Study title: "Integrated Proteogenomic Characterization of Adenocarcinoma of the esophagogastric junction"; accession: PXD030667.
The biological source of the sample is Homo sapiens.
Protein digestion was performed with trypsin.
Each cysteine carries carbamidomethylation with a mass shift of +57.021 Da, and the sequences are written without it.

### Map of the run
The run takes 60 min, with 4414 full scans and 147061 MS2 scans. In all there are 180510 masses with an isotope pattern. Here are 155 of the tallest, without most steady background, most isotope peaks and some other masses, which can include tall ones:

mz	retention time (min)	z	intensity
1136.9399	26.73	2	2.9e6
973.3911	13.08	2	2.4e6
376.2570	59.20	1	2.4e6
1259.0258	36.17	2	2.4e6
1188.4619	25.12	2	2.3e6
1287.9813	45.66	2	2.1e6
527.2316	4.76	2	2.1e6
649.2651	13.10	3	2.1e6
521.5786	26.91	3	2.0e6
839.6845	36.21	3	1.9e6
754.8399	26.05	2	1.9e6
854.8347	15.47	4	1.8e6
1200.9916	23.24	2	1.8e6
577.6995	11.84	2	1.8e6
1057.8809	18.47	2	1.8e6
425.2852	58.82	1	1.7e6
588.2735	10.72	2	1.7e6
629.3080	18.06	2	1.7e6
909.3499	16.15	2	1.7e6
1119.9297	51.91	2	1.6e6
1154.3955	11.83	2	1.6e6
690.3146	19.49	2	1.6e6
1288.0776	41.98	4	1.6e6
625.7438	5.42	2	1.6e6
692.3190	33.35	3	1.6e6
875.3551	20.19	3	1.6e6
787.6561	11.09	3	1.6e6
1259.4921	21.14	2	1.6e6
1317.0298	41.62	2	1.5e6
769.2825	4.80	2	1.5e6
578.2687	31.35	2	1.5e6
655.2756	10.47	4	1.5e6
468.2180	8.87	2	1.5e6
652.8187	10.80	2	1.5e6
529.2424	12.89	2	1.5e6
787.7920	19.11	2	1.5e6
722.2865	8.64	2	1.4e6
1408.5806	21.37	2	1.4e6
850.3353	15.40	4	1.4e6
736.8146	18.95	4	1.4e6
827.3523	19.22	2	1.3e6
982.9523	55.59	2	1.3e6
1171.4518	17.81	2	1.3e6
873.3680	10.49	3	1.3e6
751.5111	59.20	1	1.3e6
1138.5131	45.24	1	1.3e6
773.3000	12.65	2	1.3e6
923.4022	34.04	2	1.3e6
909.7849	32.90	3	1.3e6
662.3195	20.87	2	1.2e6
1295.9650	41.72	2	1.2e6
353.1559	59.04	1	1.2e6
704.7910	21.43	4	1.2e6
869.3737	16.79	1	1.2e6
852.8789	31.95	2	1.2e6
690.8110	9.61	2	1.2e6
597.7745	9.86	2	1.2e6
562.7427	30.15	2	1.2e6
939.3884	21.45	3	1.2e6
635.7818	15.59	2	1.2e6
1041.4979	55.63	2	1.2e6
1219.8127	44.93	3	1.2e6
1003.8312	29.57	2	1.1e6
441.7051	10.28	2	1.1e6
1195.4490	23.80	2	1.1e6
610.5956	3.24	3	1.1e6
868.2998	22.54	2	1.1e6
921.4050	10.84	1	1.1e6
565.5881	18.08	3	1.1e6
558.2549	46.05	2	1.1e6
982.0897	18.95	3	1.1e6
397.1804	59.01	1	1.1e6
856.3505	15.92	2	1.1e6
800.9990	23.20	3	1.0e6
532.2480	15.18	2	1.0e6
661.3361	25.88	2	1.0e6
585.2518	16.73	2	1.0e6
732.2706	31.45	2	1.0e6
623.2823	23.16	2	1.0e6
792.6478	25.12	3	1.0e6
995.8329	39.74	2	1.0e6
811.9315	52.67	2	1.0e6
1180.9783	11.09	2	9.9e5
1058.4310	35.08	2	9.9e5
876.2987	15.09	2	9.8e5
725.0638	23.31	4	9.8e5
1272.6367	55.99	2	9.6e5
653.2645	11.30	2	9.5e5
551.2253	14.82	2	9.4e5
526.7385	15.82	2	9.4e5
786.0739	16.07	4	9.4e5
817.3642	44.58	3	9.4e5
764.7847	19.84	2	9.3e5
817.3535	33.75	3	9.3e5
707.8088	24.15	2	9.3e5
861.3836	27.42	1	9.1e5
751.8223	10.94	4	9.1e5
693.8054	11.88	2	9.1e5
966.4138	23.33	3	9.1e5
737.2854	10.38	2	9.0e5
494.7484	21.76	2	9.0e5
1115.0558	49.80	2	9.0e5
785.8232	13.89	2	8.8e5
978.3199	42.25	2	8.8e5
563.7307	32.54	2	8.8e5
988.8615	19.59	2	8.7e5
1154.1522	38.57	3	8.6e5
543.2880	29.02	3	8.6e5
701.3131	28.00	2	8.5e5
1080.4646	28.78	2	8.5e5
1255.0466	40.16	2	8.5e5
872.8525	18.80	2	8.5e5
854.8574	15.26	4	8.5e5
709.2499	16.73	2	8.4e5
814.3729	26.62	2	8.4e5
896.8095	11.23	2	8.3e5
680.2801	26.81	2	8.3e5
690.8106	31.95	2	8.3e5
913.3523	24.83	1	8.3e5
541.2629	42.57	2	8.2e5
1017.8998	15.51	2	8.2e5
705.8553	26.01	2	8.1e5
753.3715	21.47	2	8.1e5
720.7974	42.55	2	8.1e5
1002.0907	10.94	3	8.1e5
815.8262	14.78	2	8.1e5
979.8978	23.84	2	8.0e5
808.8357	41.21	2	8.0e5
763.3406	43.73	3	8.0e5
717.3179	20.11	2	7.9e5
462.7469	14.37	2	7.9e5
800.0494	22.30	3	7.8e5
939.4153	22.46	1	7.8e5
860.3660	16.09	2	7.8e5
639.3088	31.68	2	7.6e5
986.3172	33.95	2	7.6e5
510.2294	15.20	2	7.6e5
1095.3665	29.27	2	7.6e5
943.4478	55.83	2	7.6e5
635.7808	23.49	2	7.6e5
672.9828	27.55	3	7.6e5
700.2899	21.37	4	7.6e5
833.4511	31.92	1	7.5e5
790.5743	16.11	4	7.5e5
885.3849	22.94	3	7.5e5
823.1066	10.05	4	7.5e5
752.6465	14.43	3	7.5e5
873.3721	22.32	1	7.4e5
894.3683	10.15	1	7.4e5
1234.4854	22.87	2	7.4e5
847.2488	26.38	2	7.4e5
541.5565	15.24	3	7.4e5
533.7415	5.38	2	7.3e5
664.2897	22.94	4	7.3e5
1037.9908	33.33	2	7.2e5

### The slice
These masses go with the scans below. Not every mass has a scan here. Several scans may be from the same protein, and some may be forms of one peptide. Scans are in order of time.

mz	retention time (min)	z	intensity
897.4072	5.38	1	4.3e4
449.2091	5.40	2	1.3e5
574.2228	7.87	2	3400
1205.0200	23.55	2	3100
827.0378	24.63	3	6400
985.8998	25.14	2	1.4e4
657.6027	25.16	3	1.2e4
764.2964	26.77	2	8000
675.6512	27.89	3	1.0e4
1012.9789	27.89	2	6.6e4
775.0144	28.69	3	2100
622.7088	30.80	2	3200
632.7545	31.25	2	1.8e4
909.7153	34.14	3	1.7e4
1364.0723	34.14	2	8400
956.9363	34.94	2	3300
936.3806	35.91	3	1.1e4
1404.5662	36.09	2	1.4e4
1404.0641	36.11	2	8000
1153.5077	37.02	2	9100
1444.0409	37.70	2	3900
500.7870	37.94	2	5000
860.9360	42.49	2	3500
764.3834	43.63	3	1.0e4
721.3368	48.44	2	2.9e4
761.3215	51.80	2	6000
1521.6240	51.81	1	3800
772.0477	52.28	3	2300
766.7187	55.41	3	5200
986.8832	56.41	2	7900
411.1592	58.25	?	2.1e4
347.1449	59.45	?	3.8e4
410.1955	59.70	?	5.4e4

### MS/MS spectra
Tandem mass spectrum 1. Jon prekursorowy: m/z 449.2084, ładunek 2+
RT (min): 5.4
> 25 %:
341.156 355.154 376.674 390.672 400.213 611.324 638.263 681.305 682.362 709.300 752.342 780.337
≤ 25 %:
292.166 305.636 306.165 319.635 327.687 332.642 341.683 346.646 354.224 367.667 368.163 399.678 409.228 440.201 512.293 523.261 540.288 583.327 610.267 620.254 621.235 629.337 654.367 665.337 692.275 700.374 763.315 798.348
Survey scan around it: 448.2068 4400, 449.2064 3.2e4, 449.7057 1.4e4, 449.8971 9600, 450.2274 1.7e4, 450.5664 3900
Sequence: KRS(+79.97)GEAAV
Reliability: confident, 98%
Peaks accounted for: {"638.263": "b5", "319.635": "b5²⁺", "709.300": "b6", "355.154": "b6²⁺", "780.337": "b7", "390.672": "b7²⁺", "354.224": "b3-H3PO4", "540.288": "b5-H3PO4", "620.254": "b5-H2O", "621.235": "b5-NH3", "611.324": "b6-H3PO4", "692.275": "b6-NH3", "306.165": "b6-H3PO4²⁺", "682.362": "b7-H3PO4", "763.315": "b7-NH3", "341.683": "b7-H3PO4²⁺", "610.267": "a5", "681.305": "a6", "752.342": "a7"}

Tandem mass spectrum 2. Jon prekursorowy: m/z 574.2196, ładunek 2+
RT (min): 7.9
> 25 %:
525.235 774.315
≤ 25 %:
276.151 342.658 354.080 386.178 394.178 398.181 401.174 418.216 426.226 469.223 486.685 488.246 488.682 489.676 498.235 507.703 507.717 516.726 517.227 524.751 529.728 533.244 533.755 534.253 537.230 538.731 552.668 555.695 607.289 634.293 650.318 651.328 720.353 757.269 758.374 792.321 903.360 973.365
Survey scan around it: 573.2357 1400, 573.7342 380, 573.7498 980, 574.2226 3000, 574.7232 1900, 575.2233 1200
Sequence: RFNDGS(+79.97)DEK
Reliability: confident, 99%
Peaks accounted for: {"276.151": "y2", "418.216": "b3", "533.244": "b4", "757.269": "b6", "517.227": "y5-H3PO4", "774.315": "b7-H3PO4", "903.360": "b8-H3PO4", "525.235": "precursor-H3PO4²⁺"}

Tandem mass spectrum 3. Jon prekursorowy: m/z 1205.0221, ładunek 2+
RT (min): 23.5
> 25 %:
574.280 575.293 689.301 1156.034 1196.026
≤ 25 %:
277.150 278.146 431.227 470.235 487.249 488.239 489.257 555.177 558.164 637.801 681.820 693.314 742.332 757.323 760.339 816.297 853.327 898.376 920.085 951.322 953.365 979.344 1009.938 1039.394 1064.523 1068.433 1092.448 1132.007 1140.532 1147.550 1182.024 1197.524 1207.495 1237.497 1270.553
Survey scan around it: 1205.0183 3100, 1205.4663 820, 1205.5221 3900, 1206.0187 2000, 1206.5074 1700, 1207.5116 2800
Sequence: ACRS(+79.97)PTAQSPTPSVEADSPDQK
Reliability: tentative, 40%
Alternative assignments: ACRSPTAQS(+79.97)PTPSVEADSPDQK (tentative, 40%); ACRSPT(+79.97)AQSPTPSVEADSPDQK (doubtful, 5%)
The doubt is over which residue is modified.
Peaks accounted for under the best match: {"487.249": "y4", "574.280": "y5", "689.301": "y6", "760.339": "y7", "555.177": "b4", "1039.394": "b9", "1237.497": "b11", "742.332": "y7-H2O", "1156.034": "precursor-H3PO4²⁺", "1196.026": "precursor-H2O²⁺"}

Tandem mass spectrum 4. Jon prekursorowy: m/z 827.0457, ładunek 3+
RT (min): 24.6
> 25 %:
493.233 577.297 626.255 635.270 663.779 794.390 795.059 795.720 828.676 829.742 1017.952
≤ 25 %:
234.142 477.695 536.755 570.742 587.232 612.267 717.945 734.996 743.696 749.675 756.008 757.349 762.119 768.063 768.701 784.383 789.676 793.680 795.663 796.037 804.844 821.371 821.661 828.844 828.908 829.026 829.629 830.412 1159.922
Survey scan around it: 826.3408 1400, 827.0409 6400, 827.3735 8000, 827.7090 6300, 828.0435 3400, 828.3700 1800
Sequence: RQLS(+79.97)HDHESVGPPSLDAQPNSK
Reliability: fairly confident, 85%
Peaks accounted for: {"234.142": "y2", "577.297": "y11²⁺", "477.695": "b7²⁺", "635.270": "b10²⁺", "663.779": "b11²⁺", "1017.952": "b18²⁺", "493.233": "b8-H3PO4²⁺", "536.755": "b9-H3PO4²⁺", "626.255": "b10-H2O²⁺", "794.390": "precursor-H3PO4³⁺", "821.371": "precursor-NH3³⁺"}

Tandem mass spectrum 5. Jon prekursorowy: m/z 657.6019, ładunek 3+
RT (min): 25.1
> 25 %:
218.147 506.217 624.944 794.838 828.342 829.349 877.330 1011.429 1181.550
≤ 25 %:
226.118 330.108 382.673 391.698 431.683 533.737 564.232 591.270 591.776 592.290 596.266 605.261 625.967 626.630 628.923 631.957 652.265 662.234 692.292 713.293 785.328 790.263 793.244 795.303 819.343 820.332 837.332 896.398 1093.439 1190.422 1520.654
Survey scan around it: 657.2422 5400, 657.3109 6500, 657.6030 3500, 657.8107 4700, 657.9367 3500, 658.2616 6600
Sequence: SKS(+79.97)YDEGLDDYREDAK
Reliability: fairly confident, 85%
Alternative assignments: S(+79.97)KSYDEGLDDYREDAK (doubtful, 5%)
The doubt is over which residue is modified.
Peaks accounted for under the best match: {"218.147": "y2", "896.398": "y7", "1011.429": "y8", "506.217": "y8²⁺", "1181.550": "y10", "591.270": "y10²⁺", "713.293": "y12²⁺", "794.838": "y13²⁺", "790.263": "b6", "1190.422": "b10", "877.330": "b14²⁺", "382.673": "y6-NH3²⁺", "829.349": "y14-H3PO4²⁺", "692.292": "b6-H3PO4", "828.342": "b14-H3PO4²⁺", "624.944": "precursor-H3PO4³⁺"}

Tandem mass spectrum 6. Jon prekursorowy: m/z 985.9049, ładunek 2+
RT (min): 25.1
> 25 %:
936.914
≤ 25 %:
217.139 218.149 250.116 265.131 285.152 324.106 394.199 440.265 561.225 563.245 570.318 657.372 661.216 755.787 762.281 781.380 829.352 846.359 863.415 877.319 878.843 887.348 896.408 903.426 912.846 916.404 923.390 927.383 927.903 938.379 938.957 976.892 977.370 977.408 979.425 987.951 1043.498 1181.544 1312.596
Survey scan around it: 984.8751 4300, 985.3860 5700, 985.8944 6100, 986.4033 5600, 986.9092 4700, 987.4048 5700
The same neutral mass as scan 5, in a different charge state and at about the same time. Recurring here: scan 5's b14²⁺, y2, y7 and y10.
Sequence: SKS(+79.97)YDEGLDDYREDAK
Reliability: fairly confident, 90%
Alternative assignments: S(+79.97)KSYDEGLDDYREDAK (doubtful, 5%)
The doubt is over which residue is modified.
Peaks accounted for under the best match: {"218.149": "y2", "781.380": "y6", "896.408": "y7", "1181.544": "y10", "661.216": "b5", "877.319": "b14²⁺", "912.846": "b15²⁺", "829.352": "y14-H3PO4²⁺", "285.152": "b3-H3PO4", "563.245": "b5-H3PO4", "977.408": "b9-H3PO4", "936.914": "precursor-H3PO4²⁺", "976.892": "precursor-H2O²⁺", "977.370": "precursor-NH3²⁺"}

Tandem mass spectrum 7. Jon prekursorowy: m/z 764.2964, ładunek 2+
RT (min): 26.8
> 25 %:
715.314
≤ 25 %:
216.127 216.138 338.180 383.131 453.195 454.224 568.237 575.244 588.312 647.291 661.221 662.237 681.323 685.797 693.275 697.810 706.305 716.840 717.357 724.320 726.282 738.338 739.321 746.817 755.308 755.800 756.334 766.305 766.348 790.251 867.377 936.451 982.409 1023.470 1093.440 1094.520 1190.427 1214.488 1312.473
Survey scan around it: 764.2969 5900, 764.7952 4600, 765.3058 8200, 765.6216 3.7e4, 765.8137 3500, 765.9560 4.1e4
Against scan 5, this peptide measures about 443.21 Da lighter. The peaks in common include that scan's b6 and b10. Moved by the same mass: that scan's y8 to 568.237 (y4 here), y10 to 738.338 (y6 here).
Sequence: SKS(+79.97)YDEGLDDYR
Reliability: fairly confident, 85%
Alternative assignments: SKSY(+79.97)DEGLDDYR (doubtful, 15%)
The doubt is over which residue is modified.
Peaks accounted for under the best match: {"338.180": "y2", "568.237": "y4", "681.323": "y5", "738.338": "y6", "867.377": "y7", "982.409": "y8", "1312.473": "y10", "216.138": "b2", "383.131": "b3", "661.221": "b5", "790.251": "b6", "1190.427": "b10", "1214.488": "y10-H3PO4", "715.314": "precursor-H3PO4²⁺", "755.308": "precursor-H2O²⁺", "755.800": "precursor-NH3²⁺"}

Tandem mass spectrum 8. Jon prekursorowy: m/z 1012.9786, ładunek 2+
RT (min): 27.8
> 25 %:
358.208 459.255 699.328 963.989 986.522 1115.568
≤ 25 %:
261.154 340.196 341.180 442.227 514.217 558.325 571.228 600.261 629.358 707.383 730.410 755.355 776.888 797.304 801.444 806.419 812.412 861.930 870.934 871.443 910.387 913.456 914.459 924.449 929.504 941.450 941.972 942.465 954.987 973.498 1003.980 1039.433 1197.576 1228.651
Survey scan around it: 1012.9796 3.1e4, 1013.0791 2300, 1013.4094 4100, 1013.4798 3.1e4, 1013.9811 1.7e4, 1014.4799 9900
Sequence: VSES(+79.97)EGKLEGQATAVTPNK
Reliability: confident, 98%
Peaks accounted for: {"261.154": "y2", "358.208": "y3", "459.255": "y4", "558.325": "y5", "629.358": "y6", "730.410": "y7", "801.444": "y8", "929.504": "y9", "986.522": "y10", "1115.568": "y11", "1228.651": "y12", "707.383": "y14²⁺", "797.304": "b7", "910.387": "b8", "1039.433": "b9", "340.196": "y3-H2O", "341.180": "y3-NH3", "442.227": "y4-NH3", "806.419": "y16-H3PO4²⁺", "870.934": "y17-H3PO4²⁺", "914.459": "y18-H3PO4²⁺", "514.217": "b5-H3PO4", "571.228": "b6-H3PO4", "699.328": "b7-H3PO4", "812.412": "b8-H3PO4", "941.450": "b9-H3PO4", "1197.576": "b12-H3PO4", "963.989": "precursor-H3PO4²⁺", "1003.980": "precursor-H2O²⁺", "871.443": "y17-H3PO4²⁺ isotope"}

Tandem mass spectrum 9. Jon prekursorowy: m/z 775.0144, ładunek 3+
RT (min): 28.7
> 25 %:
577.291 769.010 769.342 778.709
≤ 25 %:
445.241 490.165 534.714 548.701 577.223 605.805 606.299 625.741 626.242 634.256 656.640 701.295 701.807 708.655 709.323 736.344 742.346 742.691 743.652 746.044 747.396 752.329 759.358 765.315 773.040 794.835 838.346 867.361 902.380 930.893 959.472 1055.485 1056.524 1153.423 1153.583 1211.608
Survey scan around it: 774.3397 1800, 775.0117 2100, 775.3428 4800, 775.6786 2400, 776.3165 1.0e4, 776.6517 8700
Sequence: QLSHDHES(+79.97)VGPPSLDAQPNSK
Reliability: leaning, 75%
Alternative assignments: QLS(+79.97)HDHESVGPPSLDAQPNSK (doubtful, 10%)
The doubt is over which residue is modified.
Peaks accounted for under the best match: {"445.241": "y4", "759.358": "y7", "959.472": "y9", "1056.524": "y10", "1153.583": "y11", "577.291": "y11²⁺", "605.805": "y12²⁺", "634.256": "b11²⁺", "794.835": "y15-NH3²⁺", "701.295": "b6-NH3", "548.701": "b9-NH3²⁺", "1153.423": "b10-NH3", "577.223": "b10-NH3²⁺", "625.741": "b11-NH3²⁺", "867.361": "b16-NH3²⁺", "930.893": "b17-H2O²⁺", "742.346": "precursor-H3PO4³⁺", "769.010": "precursor-H2O³⁺", "769.342": "precursor-NH3³⁺", "626.242": "b11-NH3²⁺ isotope"}

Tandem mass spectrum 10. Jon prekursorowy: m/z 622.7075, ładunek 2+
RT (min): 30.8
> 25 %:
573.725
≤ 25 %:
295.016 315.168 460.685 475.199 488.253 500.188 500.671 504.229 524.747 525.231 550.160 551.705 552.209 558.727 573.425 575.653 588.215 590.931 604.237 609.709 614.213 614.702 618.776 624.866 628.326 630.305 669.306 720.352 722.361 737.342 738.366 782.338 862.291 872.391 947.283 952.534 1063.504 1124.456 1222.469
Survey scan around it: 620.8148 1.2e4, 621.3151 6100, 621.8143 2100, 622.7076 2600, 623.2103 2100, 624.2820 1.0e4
Sequence: unidentified

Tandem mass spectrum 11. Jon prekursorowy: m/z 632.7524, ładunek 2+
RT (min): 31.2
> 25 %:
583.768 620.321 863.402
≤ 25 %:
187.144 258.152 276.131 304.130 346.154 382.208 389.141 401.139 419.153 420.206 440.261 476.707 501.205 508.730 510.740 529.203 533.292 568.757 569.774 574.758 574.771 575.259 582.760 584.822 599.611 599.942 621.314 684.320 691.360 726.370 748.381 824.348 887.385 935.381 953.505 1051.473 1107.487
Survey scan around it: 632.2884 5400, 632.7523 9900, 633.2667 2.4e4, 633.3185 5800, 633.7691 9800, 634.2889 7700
Sequence: S(+79.97)SFDGASLASDK
Reliability: leaning, 70%
Alternative assignments: SS(+79.97)FDGASLASDK (doubtful, 30%)
The doubt is over which residue is modified.
Peaks accounted for under the best match: {"420.206": "y4", "533.292": "y5", "620.321": "y6", "691.360": "y7", "748.381": "y8", "863.402": "y9", "304.130": "b3-H3PO4", "419.153": "b4-H3PO4", "583.768": "precursor-H3PO4²⁺"}

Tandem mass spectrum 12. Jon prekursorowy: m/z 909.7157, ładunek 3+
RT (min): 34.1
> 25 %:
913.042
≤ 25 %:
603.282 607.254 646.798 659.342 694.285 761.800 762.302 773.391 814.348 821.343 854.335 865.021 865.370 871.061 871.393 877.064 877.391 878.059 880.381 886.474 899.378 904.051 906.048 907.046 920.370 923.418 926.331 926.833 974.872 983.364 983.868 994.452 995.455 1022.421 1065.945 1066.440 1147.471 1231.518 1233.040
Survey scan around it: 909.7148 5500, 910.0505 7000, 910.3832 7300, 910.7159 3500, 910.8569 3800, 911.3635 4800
Sequence: SVCGHLENTSVGNS(+79.97)PNPSSAENSFR
Reliability: doubtful, 20%
Alternative assignments: S(+79.97)VCGHLENTSVGNSPNPSSAENSFR (doubtful, 15%); SVCGHLENTS(+79.97)VGNSPNPSSAENSFR (doubtful, 15%)
The doubt is over which residue is modified.
Peaks accounted for under the best match: {"994.452": "y9", "603.282": "y11²⁺", "865.370": "y16²⁺", "761.800": "b14²⁺", "880.381": "y8-NH3", "877.064": "precursor-H3PO4³⁺", "904.051": "precursor-NH3³⁺", "762.302": "b14²⁺ isotope", "877.391": "precursor-H3PO4³⁺ isotope", "995.455": "y9 isotope"}

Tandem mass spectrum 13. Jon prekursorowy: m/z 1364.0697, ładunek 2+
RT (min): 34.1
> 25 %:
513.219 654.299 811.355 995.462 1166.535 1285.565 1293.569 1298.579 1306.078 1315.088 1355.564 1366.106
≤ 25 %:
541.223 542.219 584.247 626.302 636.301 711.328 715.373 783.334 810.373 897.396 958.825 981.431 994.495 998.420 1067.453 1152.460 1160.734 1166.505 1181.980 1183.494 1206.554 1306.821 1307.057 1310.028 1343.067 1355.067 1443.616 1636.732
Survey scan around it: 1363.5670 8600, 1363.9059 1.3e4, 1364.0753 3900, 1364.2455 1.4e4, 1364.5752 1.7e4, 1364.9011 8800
Sequence: SVCGHLENTSVGNS(+79.97)PNPSSAENSFR
Reliability: tentative, 50%
Alternative assignments: SVCGHLENTSVGNSPNPS(+79.97)SAENSFR (doubtful, 20%); SVCGHLENTS(+79.97)VGNSPNPSSAENSFR (doubtful, 10%)
The doubt is over which residue is modified.
Peaks accounted for under the best match: {"810.373": "y7", "541.223": "b5", "654.299": "b6", "783.334": "b7", "897.396": "b8", "998.420": "b9", "636.301": "b6-H2O", "1067.453": "b10-H2O", "1166.535": "b11-H2O", "513.219": "a5", "626.302": "a6", "1315.088": "precursor-H3PO4²⁺", "1355.067": "precursor-H2O²⁺", "1355.564": "precursor-NH3²⁺"}

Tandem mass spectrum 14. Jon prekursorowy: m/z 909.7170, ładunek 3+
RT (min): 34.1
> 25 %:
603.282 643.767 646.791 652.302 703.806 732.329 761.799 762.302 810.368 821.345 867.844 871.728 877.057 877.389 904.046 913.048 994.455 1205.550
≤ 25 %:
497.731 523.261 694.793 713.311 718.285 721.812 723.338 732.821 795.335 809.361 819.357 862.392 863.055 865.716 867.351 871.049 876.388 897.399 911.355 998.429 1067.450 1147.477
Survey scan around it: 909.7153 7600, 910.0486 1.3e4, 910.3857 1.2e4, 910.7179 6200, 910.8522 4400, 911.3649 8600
Sequence: SVCGHLENTS(+79.97)VGNSPNPSSAENSFR
Reliability: tentative, 55%
Alternative assignments: S(+79.97)VCGHLENTSVGNSPNPSSAENSFR (doubtful, 35%)
The doubt is over which residue is modified.
Peaks accounted for under the best match: {"523.261": "y4", "652.302": "y5", "723.338": "y6", "810.368": "y7", "994.455": "y9", "497.731": "y9²⁺", "1205.550": "y11", "603.282": "y11²⁺", "646.791": "y12²⁺", "703.806": "y13²⁺", "732.329": "y14²⁺", "998.429": "b9", "718.285": "b13²⁺", "761.799": "b14²⁺", "867.351": "b16²⁺", "1067.450": "b10-H3PO4", "877.057": "precursor-H3PO4³⁺", "904.046": "precursor-NH3³⁺", "762.302": "b14²⁺ isotope"}

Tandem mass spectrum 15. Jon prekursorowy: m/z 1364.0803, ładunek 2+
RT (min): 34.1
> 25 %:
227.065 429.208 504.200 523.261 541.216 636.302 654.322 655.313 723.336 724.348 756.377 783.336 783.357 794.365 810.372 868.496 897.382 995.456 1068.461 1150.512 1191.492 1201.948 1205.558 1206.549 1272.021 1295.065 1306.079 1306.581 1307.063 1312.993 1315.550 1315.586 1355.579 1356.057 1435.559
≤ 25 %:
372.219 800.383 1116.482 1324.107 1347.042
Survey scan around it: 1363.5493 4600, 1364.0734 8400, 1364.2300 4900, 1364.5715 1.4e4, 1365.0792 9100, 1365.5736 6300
Sequence: SVCGHLENTSVGNS(+79.97)PNPSSAENSFR
Reliability: tentative, 45%
Alternative assignments: SVCGHLENTS(+79.97)VGNSPNPSSAENSFR (doubtful, 35%); SVCGHLENT(+79.97)SVGNSPNPSSAENSFR (doubtful, 5%)
The doubt is over which residue is modified.
Peaks accounted for under the best match: {"523.261": "y4", "723.336": "y6", "810.372": "y7", "1205.558": "y11", "541.216": "b5", "783.336": "b7", "897.382": "b8", "1355.579": "b13", "636.302": "b6-H2O"}

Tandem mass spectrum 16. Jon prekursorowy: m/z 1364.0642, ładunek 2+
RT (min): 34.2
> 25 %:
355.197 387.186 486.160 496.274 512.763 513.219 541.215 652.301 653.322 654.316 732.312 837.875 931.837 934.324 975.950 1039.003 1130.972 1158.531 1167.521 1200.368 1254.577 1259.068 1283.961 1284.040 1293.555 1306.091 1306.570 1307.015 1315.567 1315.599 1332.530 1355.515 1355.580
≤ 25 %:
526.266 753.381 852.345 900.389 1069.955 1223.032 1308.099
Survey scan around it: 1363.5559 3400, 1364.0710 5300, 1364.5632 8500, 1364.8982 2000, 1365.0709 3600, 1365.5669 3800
Sequence: SVCGHLENTSVGNS(+79.97)PNPSSAENSFR
Reliability: doubtful, 20%
Alternative assignments: S(+79.97)VCGHLENTSVGNSPNPSSAENSFR (doubtful, 10%); SVCGHLENTSVGNSPNPS(+79.97)SAENSFR (doubtful, 10%); SVCGHLENTSVGNSPNPSS(+79.97)AENSFR (doubtful, 5%)
The doubt is over which residue is modified.
Peaks accounted for under the best match: {"652.301": "y5", "541.215": "b5", "654.316": "b6", "1355.580": "b13", "1355.515": "y12-NH3", "1167.521": "b11-NH3"}

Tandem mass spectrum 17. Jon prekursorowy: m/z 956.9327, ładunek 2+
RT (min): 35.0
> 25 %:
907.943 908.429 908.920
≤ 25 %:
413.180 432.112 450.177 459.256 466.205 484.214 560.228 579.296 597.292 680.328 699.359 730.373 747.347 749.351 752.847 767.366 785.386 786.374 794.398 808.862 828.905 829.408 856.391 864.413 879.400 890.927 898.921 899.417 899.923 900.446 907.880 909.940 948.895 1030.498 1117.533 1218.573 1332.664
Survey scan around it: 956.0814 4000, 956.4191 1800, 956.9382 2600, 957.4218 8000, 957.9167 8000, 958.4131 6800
Sequence: SAS(+79.97)QGALTSPSVSFSNHR
Reliability: fairly confident, 90%
Alternative assignments: S(+79.97)ASQGALTSPSVSFSNHR (doubtful, 5%)
The doubt is over which residue is modified.
Peaks accounted for under the best match: {"747.347": "y6", "1030.498": "y9", "1117.533": "y10", "1218.573": "y11", "730.373": "y14²⁺", "794.398": "y15²⁺", "828.905": "y16-H3PO4²⁺", "864.413": "y17-H3PO4²⁺", "413.180": "b5-H3PO4", "484.214": "b6-H3PO4", "597.292": "b7-H3PO4", "785.386": "b9-H3PO4", "907.943": "precursor-H3PO4²⁺", "829.408": "y16-H3PO4²⁺ isotope"}

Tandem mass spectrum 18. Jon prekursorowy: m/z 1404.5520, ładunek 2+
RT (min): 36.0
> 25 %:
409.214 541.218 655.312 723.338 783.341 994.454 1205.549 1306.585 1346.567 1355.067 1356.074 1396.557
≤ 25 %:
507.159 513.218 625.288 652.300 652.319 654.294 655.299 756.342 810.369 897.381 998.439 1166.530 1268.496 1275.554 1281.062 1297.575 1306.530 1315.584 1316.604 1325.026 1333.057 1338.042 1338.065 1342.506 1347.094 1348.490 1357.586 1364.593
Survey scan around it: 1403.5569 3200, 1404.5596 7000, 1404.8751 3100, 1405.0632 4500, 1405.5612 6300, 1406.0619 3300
Sequence: SVCGHLENTS(+79.97)VGNS(+79.97)PNPSSAENSFR picked at isotope +1
Reliability: fairly confident, 85%
Alternative assignments: SVCGHLENT(+79.97)SVGNS(+79.97)PNPSSAENSFR picked at isotope +1 (doubtful, 5%); SVCGHLENTS(+79.97)VGN(+0.98)S(+79.97)PNPSSAENSFR (doubtful, 5%)
Peaks accounted for under the best match: {"409.214": "y3", "652.300": "y5", "723.338": "y6", "810.369": "y7", "994.454": "y9", "1205.549": "y11", "541.218": "b5", "654.294": "b6", "783.341": "b7", "897.381": "b8", "998.439": "b9", "1166.530": "b11-H3PO4", "513.218": "a5", "1355.067": "precursor-H3PO4²⁺", "655.299": "b6 isotope"}

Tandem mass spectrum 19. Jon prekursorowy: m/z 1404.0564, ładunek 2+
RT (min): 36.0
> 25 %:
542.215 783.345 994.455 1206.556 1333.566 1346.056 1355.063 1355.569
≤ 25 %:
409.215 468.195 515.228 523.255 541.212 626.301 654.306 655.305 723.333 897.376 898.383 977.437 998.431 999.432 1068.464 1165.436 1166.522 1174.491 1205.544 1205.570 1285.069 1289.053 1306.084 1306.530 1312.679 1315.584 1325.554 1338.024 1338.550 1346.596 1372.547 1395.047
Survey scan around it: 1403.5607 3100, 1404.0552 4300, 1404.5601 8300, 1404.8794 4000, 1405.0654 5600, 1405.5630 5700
Sequence: SVCGHLENTS(+79.97)VGNS(+79.97)PNPSSAENSFR
Reliability: fairly confident, 95%
Peaks accounted for: {"409.215": "y3", "523.255": "y4", "723.333": "y6", "994.455": "y9", "1205.544": "y11", "1372.547": "y12", "541.212": "b5", "654.306": "b6", "783.345": "b7", "897.376": "b8", "998.431": "b9", "1165.436": "b10", "977.437": "y9-NH3", "1166.522": "b11-H3PO4", "626.301": "a6", "1355.063": "precursor-H3PO4²⁺", "1395.047": "precursor-H2O²⁺", "999.432": "b9 isotope", "1355.569": "precursor-H3PO4²⁺ isotope"}

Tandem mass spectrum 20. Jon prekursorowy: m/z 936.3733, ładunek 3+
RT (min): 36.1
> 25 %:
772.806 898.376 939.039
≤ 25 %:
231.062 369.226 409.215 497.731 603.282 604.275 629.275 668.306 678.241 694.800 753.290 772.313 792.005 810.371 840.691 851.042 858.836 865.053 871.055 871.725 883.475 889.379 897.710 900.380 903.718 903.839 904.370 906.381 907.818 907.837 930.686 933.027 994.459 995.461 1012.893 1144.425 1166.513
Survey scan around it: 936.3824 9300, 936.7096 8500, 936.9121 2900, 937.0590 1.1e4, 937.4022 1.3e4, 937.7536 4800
Sequence: S(+79.97)VCGHLENTSVGNS(+79.97)PNPSSAENSFR
Reliability: tentative, 60%
Alternative assignments: SVCGHLENTS(+79.97)VGNS(+79.97)PNPSSAENSFR (doubtful, 10%); SVCGHLENT(+79.97)SVGNS(+79.97)PNPSSAENSFR (doubtful, 10%)
The doubt is over which residue is modified.
Peaks accounted for under the best match: {"409.215": "y3", "810.371": "y7", "994.459": "y9", "497.731": "y9²⁺", "603.282": "y11²⁺", "772.313": "y14²⁺", "1166.513": "b11-H3PO4", "903.718": "precursor-H3PO4³⁺", "930.686": "precursor-NH3³⁺", "995.461": "y9 isotope"}

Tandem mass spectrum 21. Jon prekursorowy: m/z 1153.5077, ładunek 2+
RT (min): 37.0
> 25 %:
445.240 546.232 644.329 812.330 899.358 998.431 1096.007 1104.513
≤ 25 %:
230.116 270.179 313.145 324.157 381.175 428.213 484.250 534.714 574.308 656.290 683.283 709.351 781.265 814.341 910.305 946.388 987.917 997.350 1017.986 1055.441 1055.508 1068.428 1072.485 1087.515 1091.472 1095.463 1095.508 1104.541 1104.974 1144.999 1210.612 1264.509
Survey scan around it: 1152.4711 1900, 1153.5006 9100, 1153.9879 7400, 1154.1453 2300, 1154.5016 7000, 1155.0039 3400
Sequence: (-17.03)-QLS(+79.97)HDHESVGPPSLDAQPNSK
Reliability: fairly confident, 90%
Peaks accounted for: {"445.240": "y4", "644.329": "y6", "1210.612": "y12", "781.265": "b6", "910.305": "b7", "997.350": "b8", "428.213": "y4-NH3", "546.232": "b5-H3PO4", "683.283": "b6-H3PO4", "812.330": "b7-H3PO4", "899.358": "b8-H3PO4", "998.431": "b9-H3PO4", "1055.441": "b10-H3PO4", "1104.513": "precursor-H3PO4²⁺", "1144.999": "precursor-NH3²⁺"}

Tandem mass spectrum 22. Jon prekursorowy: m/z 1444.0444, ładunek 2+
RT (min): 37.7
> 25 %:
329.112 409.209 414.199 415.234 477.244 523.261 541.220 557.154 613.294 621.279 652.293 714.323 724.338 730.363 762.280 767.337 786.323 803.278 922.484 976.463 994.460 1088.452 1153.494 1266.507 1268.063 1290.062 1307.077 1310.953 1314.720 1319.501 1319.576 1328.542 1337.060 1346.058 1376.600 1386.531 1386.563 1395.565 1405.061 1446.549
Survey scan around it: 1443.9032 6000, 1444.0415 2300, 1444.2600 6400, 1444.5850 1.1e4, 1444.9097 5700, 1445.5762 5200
Sequence: SVCGHLENT(+79.97)S(+79.97)VGNS(+79.97)PNPSSAENSFR
Reliability: doubtful, 20%
Alternative assignments: S(+79.97)VCGHLENTS(+79.97)VGNS(+79.97)PNPSSAENSFR (doubtful, 15%); SVCGHLENTS(+79.97)VGNS(+79.97)PNPS(+79.97)SAENSFR (doubtful, 5%)
The doubt is over which residue is modified.
Peaks accounted for under the best match: {"523.261": "y4", "652.293": "y5", "994.460": "y9", "541.220": "b5", "976.463": "y9-H2O"}

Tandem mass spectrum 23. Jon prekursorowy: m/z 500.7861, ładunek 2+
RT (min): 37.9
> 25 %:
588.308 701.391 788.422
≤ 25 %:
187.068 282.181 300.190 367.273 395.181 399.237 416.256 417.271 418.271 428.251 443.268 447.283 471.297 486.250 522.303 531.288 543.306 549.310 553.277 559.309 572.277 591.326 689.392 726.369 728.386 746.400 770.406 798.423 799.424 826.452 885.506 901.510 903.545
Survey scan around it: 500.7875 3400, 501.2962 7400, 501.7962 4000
Sequence: VLSIGDGIAR
Reliability: confident, 98%
Peaks accounted for: {"416.256": "y4", "531.288": "y5", "588.308": "y6", "701.391": "y7", "788.422": "y8", "901.510": "y9", "300.190": "b3", "826.452": "b9", "399.237": "y4-NH3", "770.406": "y8-H2O", "282.181": "b3-H2O"}

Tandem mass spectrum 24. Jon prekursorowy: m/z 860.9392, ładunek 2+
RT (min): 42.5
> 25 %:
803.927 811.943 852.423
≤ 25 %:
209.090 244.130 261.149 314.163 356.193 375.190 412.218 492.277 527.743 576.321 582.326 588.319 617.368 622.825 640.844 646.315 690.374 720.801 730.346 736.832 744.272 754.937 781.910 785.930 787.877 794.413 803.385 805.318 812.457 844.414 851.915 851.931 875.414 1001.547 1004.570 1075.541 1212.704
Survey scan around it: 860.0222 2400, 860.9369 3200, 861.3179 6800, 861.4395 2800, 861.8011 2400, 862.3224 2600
Sequence: DKVS(+79.97)PLQNLASINNK
Reliability: fairly confident, 85%
Peaks accounted for: {"1001.547": "y9", "244.130": "b2", "787.877": "b14²⁺", "492.277": "y9-H2O²⁺", "640.844": "y12-H3PO4²⁺", "690.374": "y13-H3PO4²⁺", "794.413": "y14-H2O²⁺", "412.218": "b4-H3PO4", "811.943": "precursor-H3PO4²⁺", "851.931": "precursor-H2O²⁺", "852.423": "precursor-NH3²⁺", "356.193": "int(LQN)"}

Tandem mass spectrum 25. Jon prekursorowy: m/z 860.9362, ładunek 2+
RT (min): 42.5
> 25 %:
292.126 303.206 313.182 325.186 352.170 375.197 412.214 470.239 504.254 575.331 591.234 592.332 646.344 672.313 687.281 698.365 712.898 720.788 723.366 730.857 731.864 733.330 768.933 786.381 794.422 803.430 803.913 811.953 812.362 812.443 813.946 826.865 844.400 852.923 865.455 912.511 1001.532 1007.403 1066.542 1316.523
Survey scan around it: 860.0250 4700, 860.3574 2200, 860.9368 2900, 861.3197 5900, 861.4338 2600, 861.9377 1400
Sequence: DKVS(+79.97)PLQNLASINNK
Reliability: fairly confident, 90%
Peaks accounted for: {"375.197": "y3", "646.344": "y6", "1001.532": "y9", "730.857": "b13²⁺", "325.186": "b3-H2O", "412.214": "b4-H3PO4"}

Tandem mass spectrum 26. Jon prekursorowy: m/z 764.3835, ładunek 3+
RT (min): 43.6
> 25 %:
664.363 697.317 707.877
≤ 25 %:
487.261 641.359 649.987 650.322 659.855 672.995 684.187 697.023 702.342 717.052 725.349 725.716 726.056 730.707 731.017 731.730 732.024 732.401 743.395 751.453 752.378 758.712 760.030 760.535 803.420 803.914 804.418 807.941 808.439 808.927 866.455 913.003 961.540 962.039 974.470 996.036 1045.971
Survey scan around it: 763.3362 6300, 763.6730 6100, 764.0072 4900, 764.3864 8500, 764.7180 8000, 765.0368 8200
Sequence: TTS(+79.97)PPLSIPTTHLIHQPAGSR
Reliability: leaning, 75%
Alternative assignments: T(+79.97)TSPPLSIPTTHLIHQPAGSR (doubtful, 5%)
The doubt is over which residue is modified.
Peaks accounted for under the best match: {"487.261": "y5", "752.378": "y7", "707.877": "y13²⁺", "807.941": "y15²⁺", "913.003": "y17²⁺", "961.540": "y18²⁺", "641.359": "y18³⁺", "697.023": "y19³⁺", "730.707": "y20³⁺", "974.470": "b9", "996.036": "y19-H3PO4²⁺", "731.730": "precursor-H3PO4³⁺", "758.712": "precursor-NH3³⁺", "962.039": "y18²⁺ isotope"}

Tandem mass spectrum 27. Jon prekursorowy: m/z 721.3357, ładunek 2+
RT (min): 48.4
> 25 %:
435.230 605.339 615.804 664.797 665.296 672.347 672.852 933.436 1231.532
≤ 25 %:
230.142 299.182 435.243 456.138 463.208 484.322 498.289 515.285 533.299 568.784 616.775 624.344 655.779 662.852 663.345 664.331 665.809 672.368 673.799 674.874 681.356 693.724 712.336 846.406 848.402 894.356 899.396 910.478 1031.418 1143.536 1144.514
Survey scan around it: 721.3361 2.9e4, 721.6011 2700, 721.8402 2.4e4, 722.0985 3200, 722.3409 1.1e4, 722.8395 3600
Sequence: LPSLSGS(+79.97)DGIPYR
Reliability: fairly confident, 95%
Peaks accounted for: {"435.230": "y3", "605.339": "y5", "1031.418": "y9", "1144.514": "y10", "1231.532": "y11", "664.797": "y12²⁺", "498.289": "b5", "894.356": "b9", "846.406": "y8-H3PO4", "933.436": "y9-H3PO4", "615.804": "y12-H3PO4²⁺", "672.347": "precursor-H3PO4²⁺", "712.336": "precursor-H2O²⁺", "665.296": "y12²⁺ isotope", "672.852": "precursor-H3PO4²⁺ isotope"}

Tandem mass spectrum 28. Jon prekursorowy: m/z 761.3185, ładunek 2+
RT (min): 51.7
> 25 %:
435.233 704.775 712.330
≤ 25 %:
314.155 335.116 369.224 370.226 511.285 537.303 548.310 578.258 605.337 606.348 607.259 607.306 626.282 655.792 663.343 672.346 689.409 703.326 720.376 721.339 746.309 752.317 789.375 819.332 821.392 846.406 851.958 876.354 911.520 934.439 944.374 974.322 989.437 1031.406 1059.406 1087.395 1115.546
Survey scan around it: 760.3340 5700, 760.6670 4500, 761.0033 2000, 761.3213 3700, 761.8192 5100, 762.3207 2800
Against scan 27, this peptide measures about 79.97 Da heavier. The peaks in common include that scan's y3, y5 and y9. Shifted by that mass, divided by the ion's charge: scan 27's b5 to 578.258, b9 to 974.322, y12²⁺ to 704.775.
Sequence: LPS(+79.97)LSGS(+79.97)DGIPYR
Reliability: fairly confident, 85%
Alternative assignments: LPSLS(+79.97)GS(+79.97)DGIPYR (doubtful, 15%)
The doubt is over which residue is modified.
Peaks accounted for under the best match: {"435.233": "y3", "548.310": "y4", "605.337": "y5", "720.376": "y6", "944.374": "y8", "1031.406": "y9", "704.775": "y12²⁺", "578.258": "b5", "974.322": "b9", "1087.395": "b10", "703.326": "y6-NH3", "789.375": "y7-H3PO4", "846.406": "y8-H3PO4", "607.259": "y11-H3PO4²⁺", "655.792": "y12-H3PO4²⁺", "537.303": "b6-H3PO4", "819.332": "b8-H3PO4", "876.354": "b9-H3PO4", "989.437": "b10-H3PO4", "1059.406": "a10", "712.330": "precursor-H3PO4²⁺", "752.317": "precursor-H2O²⁺"}

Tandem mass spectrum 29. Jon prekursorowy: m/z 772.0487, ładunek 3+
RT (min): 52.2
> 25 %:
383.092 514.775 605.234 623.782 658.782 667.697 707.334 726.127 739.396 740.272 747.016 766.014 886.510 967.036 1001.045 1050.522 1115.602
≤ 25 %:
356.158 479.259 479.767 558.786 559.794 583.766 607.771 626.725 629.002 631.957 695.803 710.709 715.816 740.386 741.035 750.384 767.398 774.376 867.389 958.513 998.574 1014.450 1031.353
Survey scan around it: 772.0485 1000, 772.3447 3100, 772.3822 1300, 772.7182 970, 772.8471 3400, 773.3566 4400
Sequence: SQS(+79.97)PLM(+15.99)THPQILPATQDILK
Reliability: tentative, 40%
Peaks accounted for: {"998.574": "y9", "383.092": "b3", "740.272": "b6", "658.782": "b11²⁺", "1001.045": "y18-H3PO4²⁺", "750.384": "b14-H3PO4²⁺", "739.396": "precursor-H3PO4³⁺"}

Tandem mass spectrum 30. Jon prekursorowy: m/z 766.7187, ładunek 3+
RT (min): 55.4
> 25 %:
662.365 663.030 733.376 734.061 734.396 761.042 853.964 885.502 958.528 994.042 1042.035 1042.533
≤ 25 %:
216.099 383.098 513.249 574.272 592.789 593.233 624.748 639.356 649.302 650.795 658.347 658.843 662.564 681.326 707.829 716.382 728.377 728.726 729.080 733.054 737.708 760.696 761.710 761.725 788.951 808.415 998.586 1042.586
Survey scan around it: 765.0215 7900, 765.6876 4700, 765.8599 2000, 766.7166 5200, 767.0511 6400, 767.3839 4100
Sequence: SQS(+79.97)PLMTHPQILPATQDILK
Reliability: fairly confident, 85%
Peaks accounted for: {"885.502": "y8", "998.586": "y9", "958.528": "y17²⁺", "639.356": "y17³⁺", "1042.035": "y18²⁺", "737.708": "y19³⁺", "216.099": "b2", "383.098": "b3", "593.233": "b5", "650.795": "b11²⁺", "658.347": "b12-H3PO4²⁺", "734.061": "precursor-H3PO4³⁺", "761.042": "precursor-NH3³⁺", "658.843": "b12-H3PO4²⁺ isotope", "734.396": "precursor-H3PO4³⁺ isotope", "1042.533": "y18²⁺ isotope"}

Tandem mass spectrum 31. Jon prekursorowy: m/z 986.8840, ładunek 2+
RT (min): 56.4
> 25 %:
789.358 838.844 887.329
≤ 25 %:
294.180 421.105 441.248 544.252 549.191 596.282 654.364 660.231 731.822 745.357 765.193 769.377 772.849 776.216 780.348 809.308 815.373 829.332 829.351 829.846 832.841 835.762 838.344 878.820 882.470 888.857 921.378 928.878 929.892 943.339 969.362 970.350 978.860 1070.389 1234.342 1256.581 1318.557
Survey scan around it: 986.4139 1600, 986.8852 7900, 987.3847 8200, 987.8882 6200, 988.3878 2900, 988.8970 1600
Sequence: AQPSS(+79.97)S(+79.97)EDELDNVFFK
Reliability: tentative, 45%
Alternative assignments: AQPS(+79.97)SS(+79.97)EDELDNVFFK (doubtful, 25%); AQPS(+79.97)S(+79.97)SEDELDNVFFK (doubtful, 15%)
The doubt is over which residue is modified.
Peaks accounted for under the best match: {"294.180": "y2", "441.248": "y3", "654.364": "y5", "769.377": "y6", "882.470": "y7", "887.329": "y14²⁺", "838.344": "y14-H3PO4²⁺", "878.820": "y14-NH3²⁺"}

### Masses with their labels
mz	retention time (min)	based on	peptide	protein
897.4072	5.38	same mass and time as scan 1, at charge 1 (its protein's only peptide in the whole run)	KRS(+79.97)GEAAV	PFKM (rests on one peptide)
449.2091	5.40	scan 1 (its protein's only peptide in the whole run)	KRS(+79.97)GEAAV	PFKM (rests on one peptide)
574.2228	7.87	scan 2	RFNDGS(+79.97)DEK	ATP5F1A
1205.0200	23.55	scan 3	ACRS(+79.97)PTAQSPTPSVEADSPDQK (site uncertain)	GRAMD2B
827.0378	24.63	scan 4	RQLS(+79.97)HDHESVGPPSLDAQPNSK	ARHGAP21
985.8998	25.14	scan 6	SKS(+79.97)YDEGLDDYREDAK (site uncertain)	ARHGAP21
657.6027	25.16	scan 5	SKS(+79.97)YDEGLDDYREDAK (site uncertain)	ARHGAP21
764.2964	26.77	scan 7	SKS(+79.97)YDEGLDDYR (site uncertain)	ARHGAP21
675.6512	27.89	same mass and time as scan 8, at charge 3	VSES(+79.97)EGKLEGQATAVTPNK	OSBPL11
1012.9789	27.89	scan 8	VSES(+79.97)EGKLEGQATAVTPNK	OSBPL11
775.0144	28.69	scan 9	QLSHDHES(+79.97)VGPPSLDAQPNSK (site uncertain)	ARHGAP21
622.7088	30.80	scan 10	unlabelled	-
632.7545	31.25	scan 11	S(+79.97)SFDGASLASDK (site uncertain)	GRAMD2B
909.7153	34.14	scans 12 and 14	SVCGHLENTS(+79.97)VGNSPNPSSAENSFR (site uncertain)	GRAMD2B
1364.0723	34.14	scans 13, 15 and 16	SVCGHLENTSVGNS(+79.97)PNPSSAENSFR (site uncertain)	GRAMD2B
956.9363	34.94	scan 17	SAS(+79.97)QGALTSPSVSFSNHR (site uncertain)	ARHGAP21
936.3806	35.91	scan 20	S(+79.97)VCGHLENTSVGNS(+79.97)PNPSSAENSFR (site uncertain)	GRAMD2B
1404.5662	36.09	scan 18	SVCGHLENTS(+79.97)VGNS(+79.97)PNPSSAENSFR picked at isotope +1 (modification uncertain)	GRAMD2B
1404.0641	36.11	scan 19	SVCGHLENTS(+79.97)VGNS(+79.97)PNPSSAENSFR	GRAMD2B
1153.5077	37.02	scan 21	(-17.03)-QLS(+79.97)HDHESVGPPSLDAQPNSK	ARHGAP21
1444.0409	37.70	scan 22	SVCGHLENT(+79.97)S(+79.97)VGNS(+79.97)PNPSSAENSFR (only a guess)	GRAMD2B, if the peptide is right
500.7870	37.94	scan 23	VLSIGDGIAR	ATP5F1A
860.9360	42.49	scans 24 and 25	DKVS(+79.97)PLQNLASINNK	MECOM
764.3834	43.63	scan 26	TTS(+79.97)PPLSIPTTHLIHQPAGSR (site uncertain)	ARHGAP21
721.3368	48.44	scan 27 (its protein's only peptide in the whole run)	LPSLSGS(+79.97)DGIPYR	EPHA1 (rests on one peptide)
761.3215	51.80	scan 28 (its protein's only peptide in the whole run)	LPS(+79.97)LSGS(+79.97)DGIPYR (site uncertain)	EPHA1 (rests on one peptide)
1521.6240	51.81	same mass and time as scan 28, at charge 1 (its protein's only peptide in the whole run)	LPS(+79.97)LSGS(+79.97)DGIPYR (site uncertain)	EPHA1 (rests on one peptide)
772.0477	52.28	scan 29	SQS(+79.97)PLM(+15.99)THPQILPATQDILK (only a guess)	MECOM, if the peptide is right
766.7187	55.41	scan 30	SQS(+79.97)PLMTHPQILPATQDILK	MECOM
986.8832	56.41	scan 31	AQPSS(+79.97)S(+79.97)EDELDNVFFK (site uncertain)	ARHGAP21
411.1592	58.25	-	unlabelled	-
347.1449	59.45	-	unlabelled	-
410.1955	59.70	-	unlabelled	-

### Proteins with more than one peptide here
- Scans 2 and 23: 2 peptides of ATP synthase F(1) complex subunit alpha, mitochondrial (ATP5F1A, P25705). These scans cover residues 74-83 and 231-239 of its 553 residues.
- Scans 3, 11, 13, 14, 15, 18, 19 and 20: 3 peptides of GRAM domain-containing protein 2B (GRAMD2B, Q96HH9). These scans cover residues 41-62, 71-82 and 212-236 of its 432 residues. Scans 12, 16 and 22 may belong here too.
- Scans 4, 5, 6, 7, 9, 17, 21, 26 and 31: 7 peptides of Rho GTPase-activating protein 21 (ARHGAP21, Q5T5U3). These scans cover residues 317-337, 475-492, 854-875, 879-894 and 1428-1443 of its 1958 residues.
- Scans 24, 25 and 30: 2 peptides of Histone-lysine N-methyltransferase MECOM (MECOM, Q03112). These scans cover residues 524-543 and 621-635 of its 1230 residues. Scan 29 may belong here too.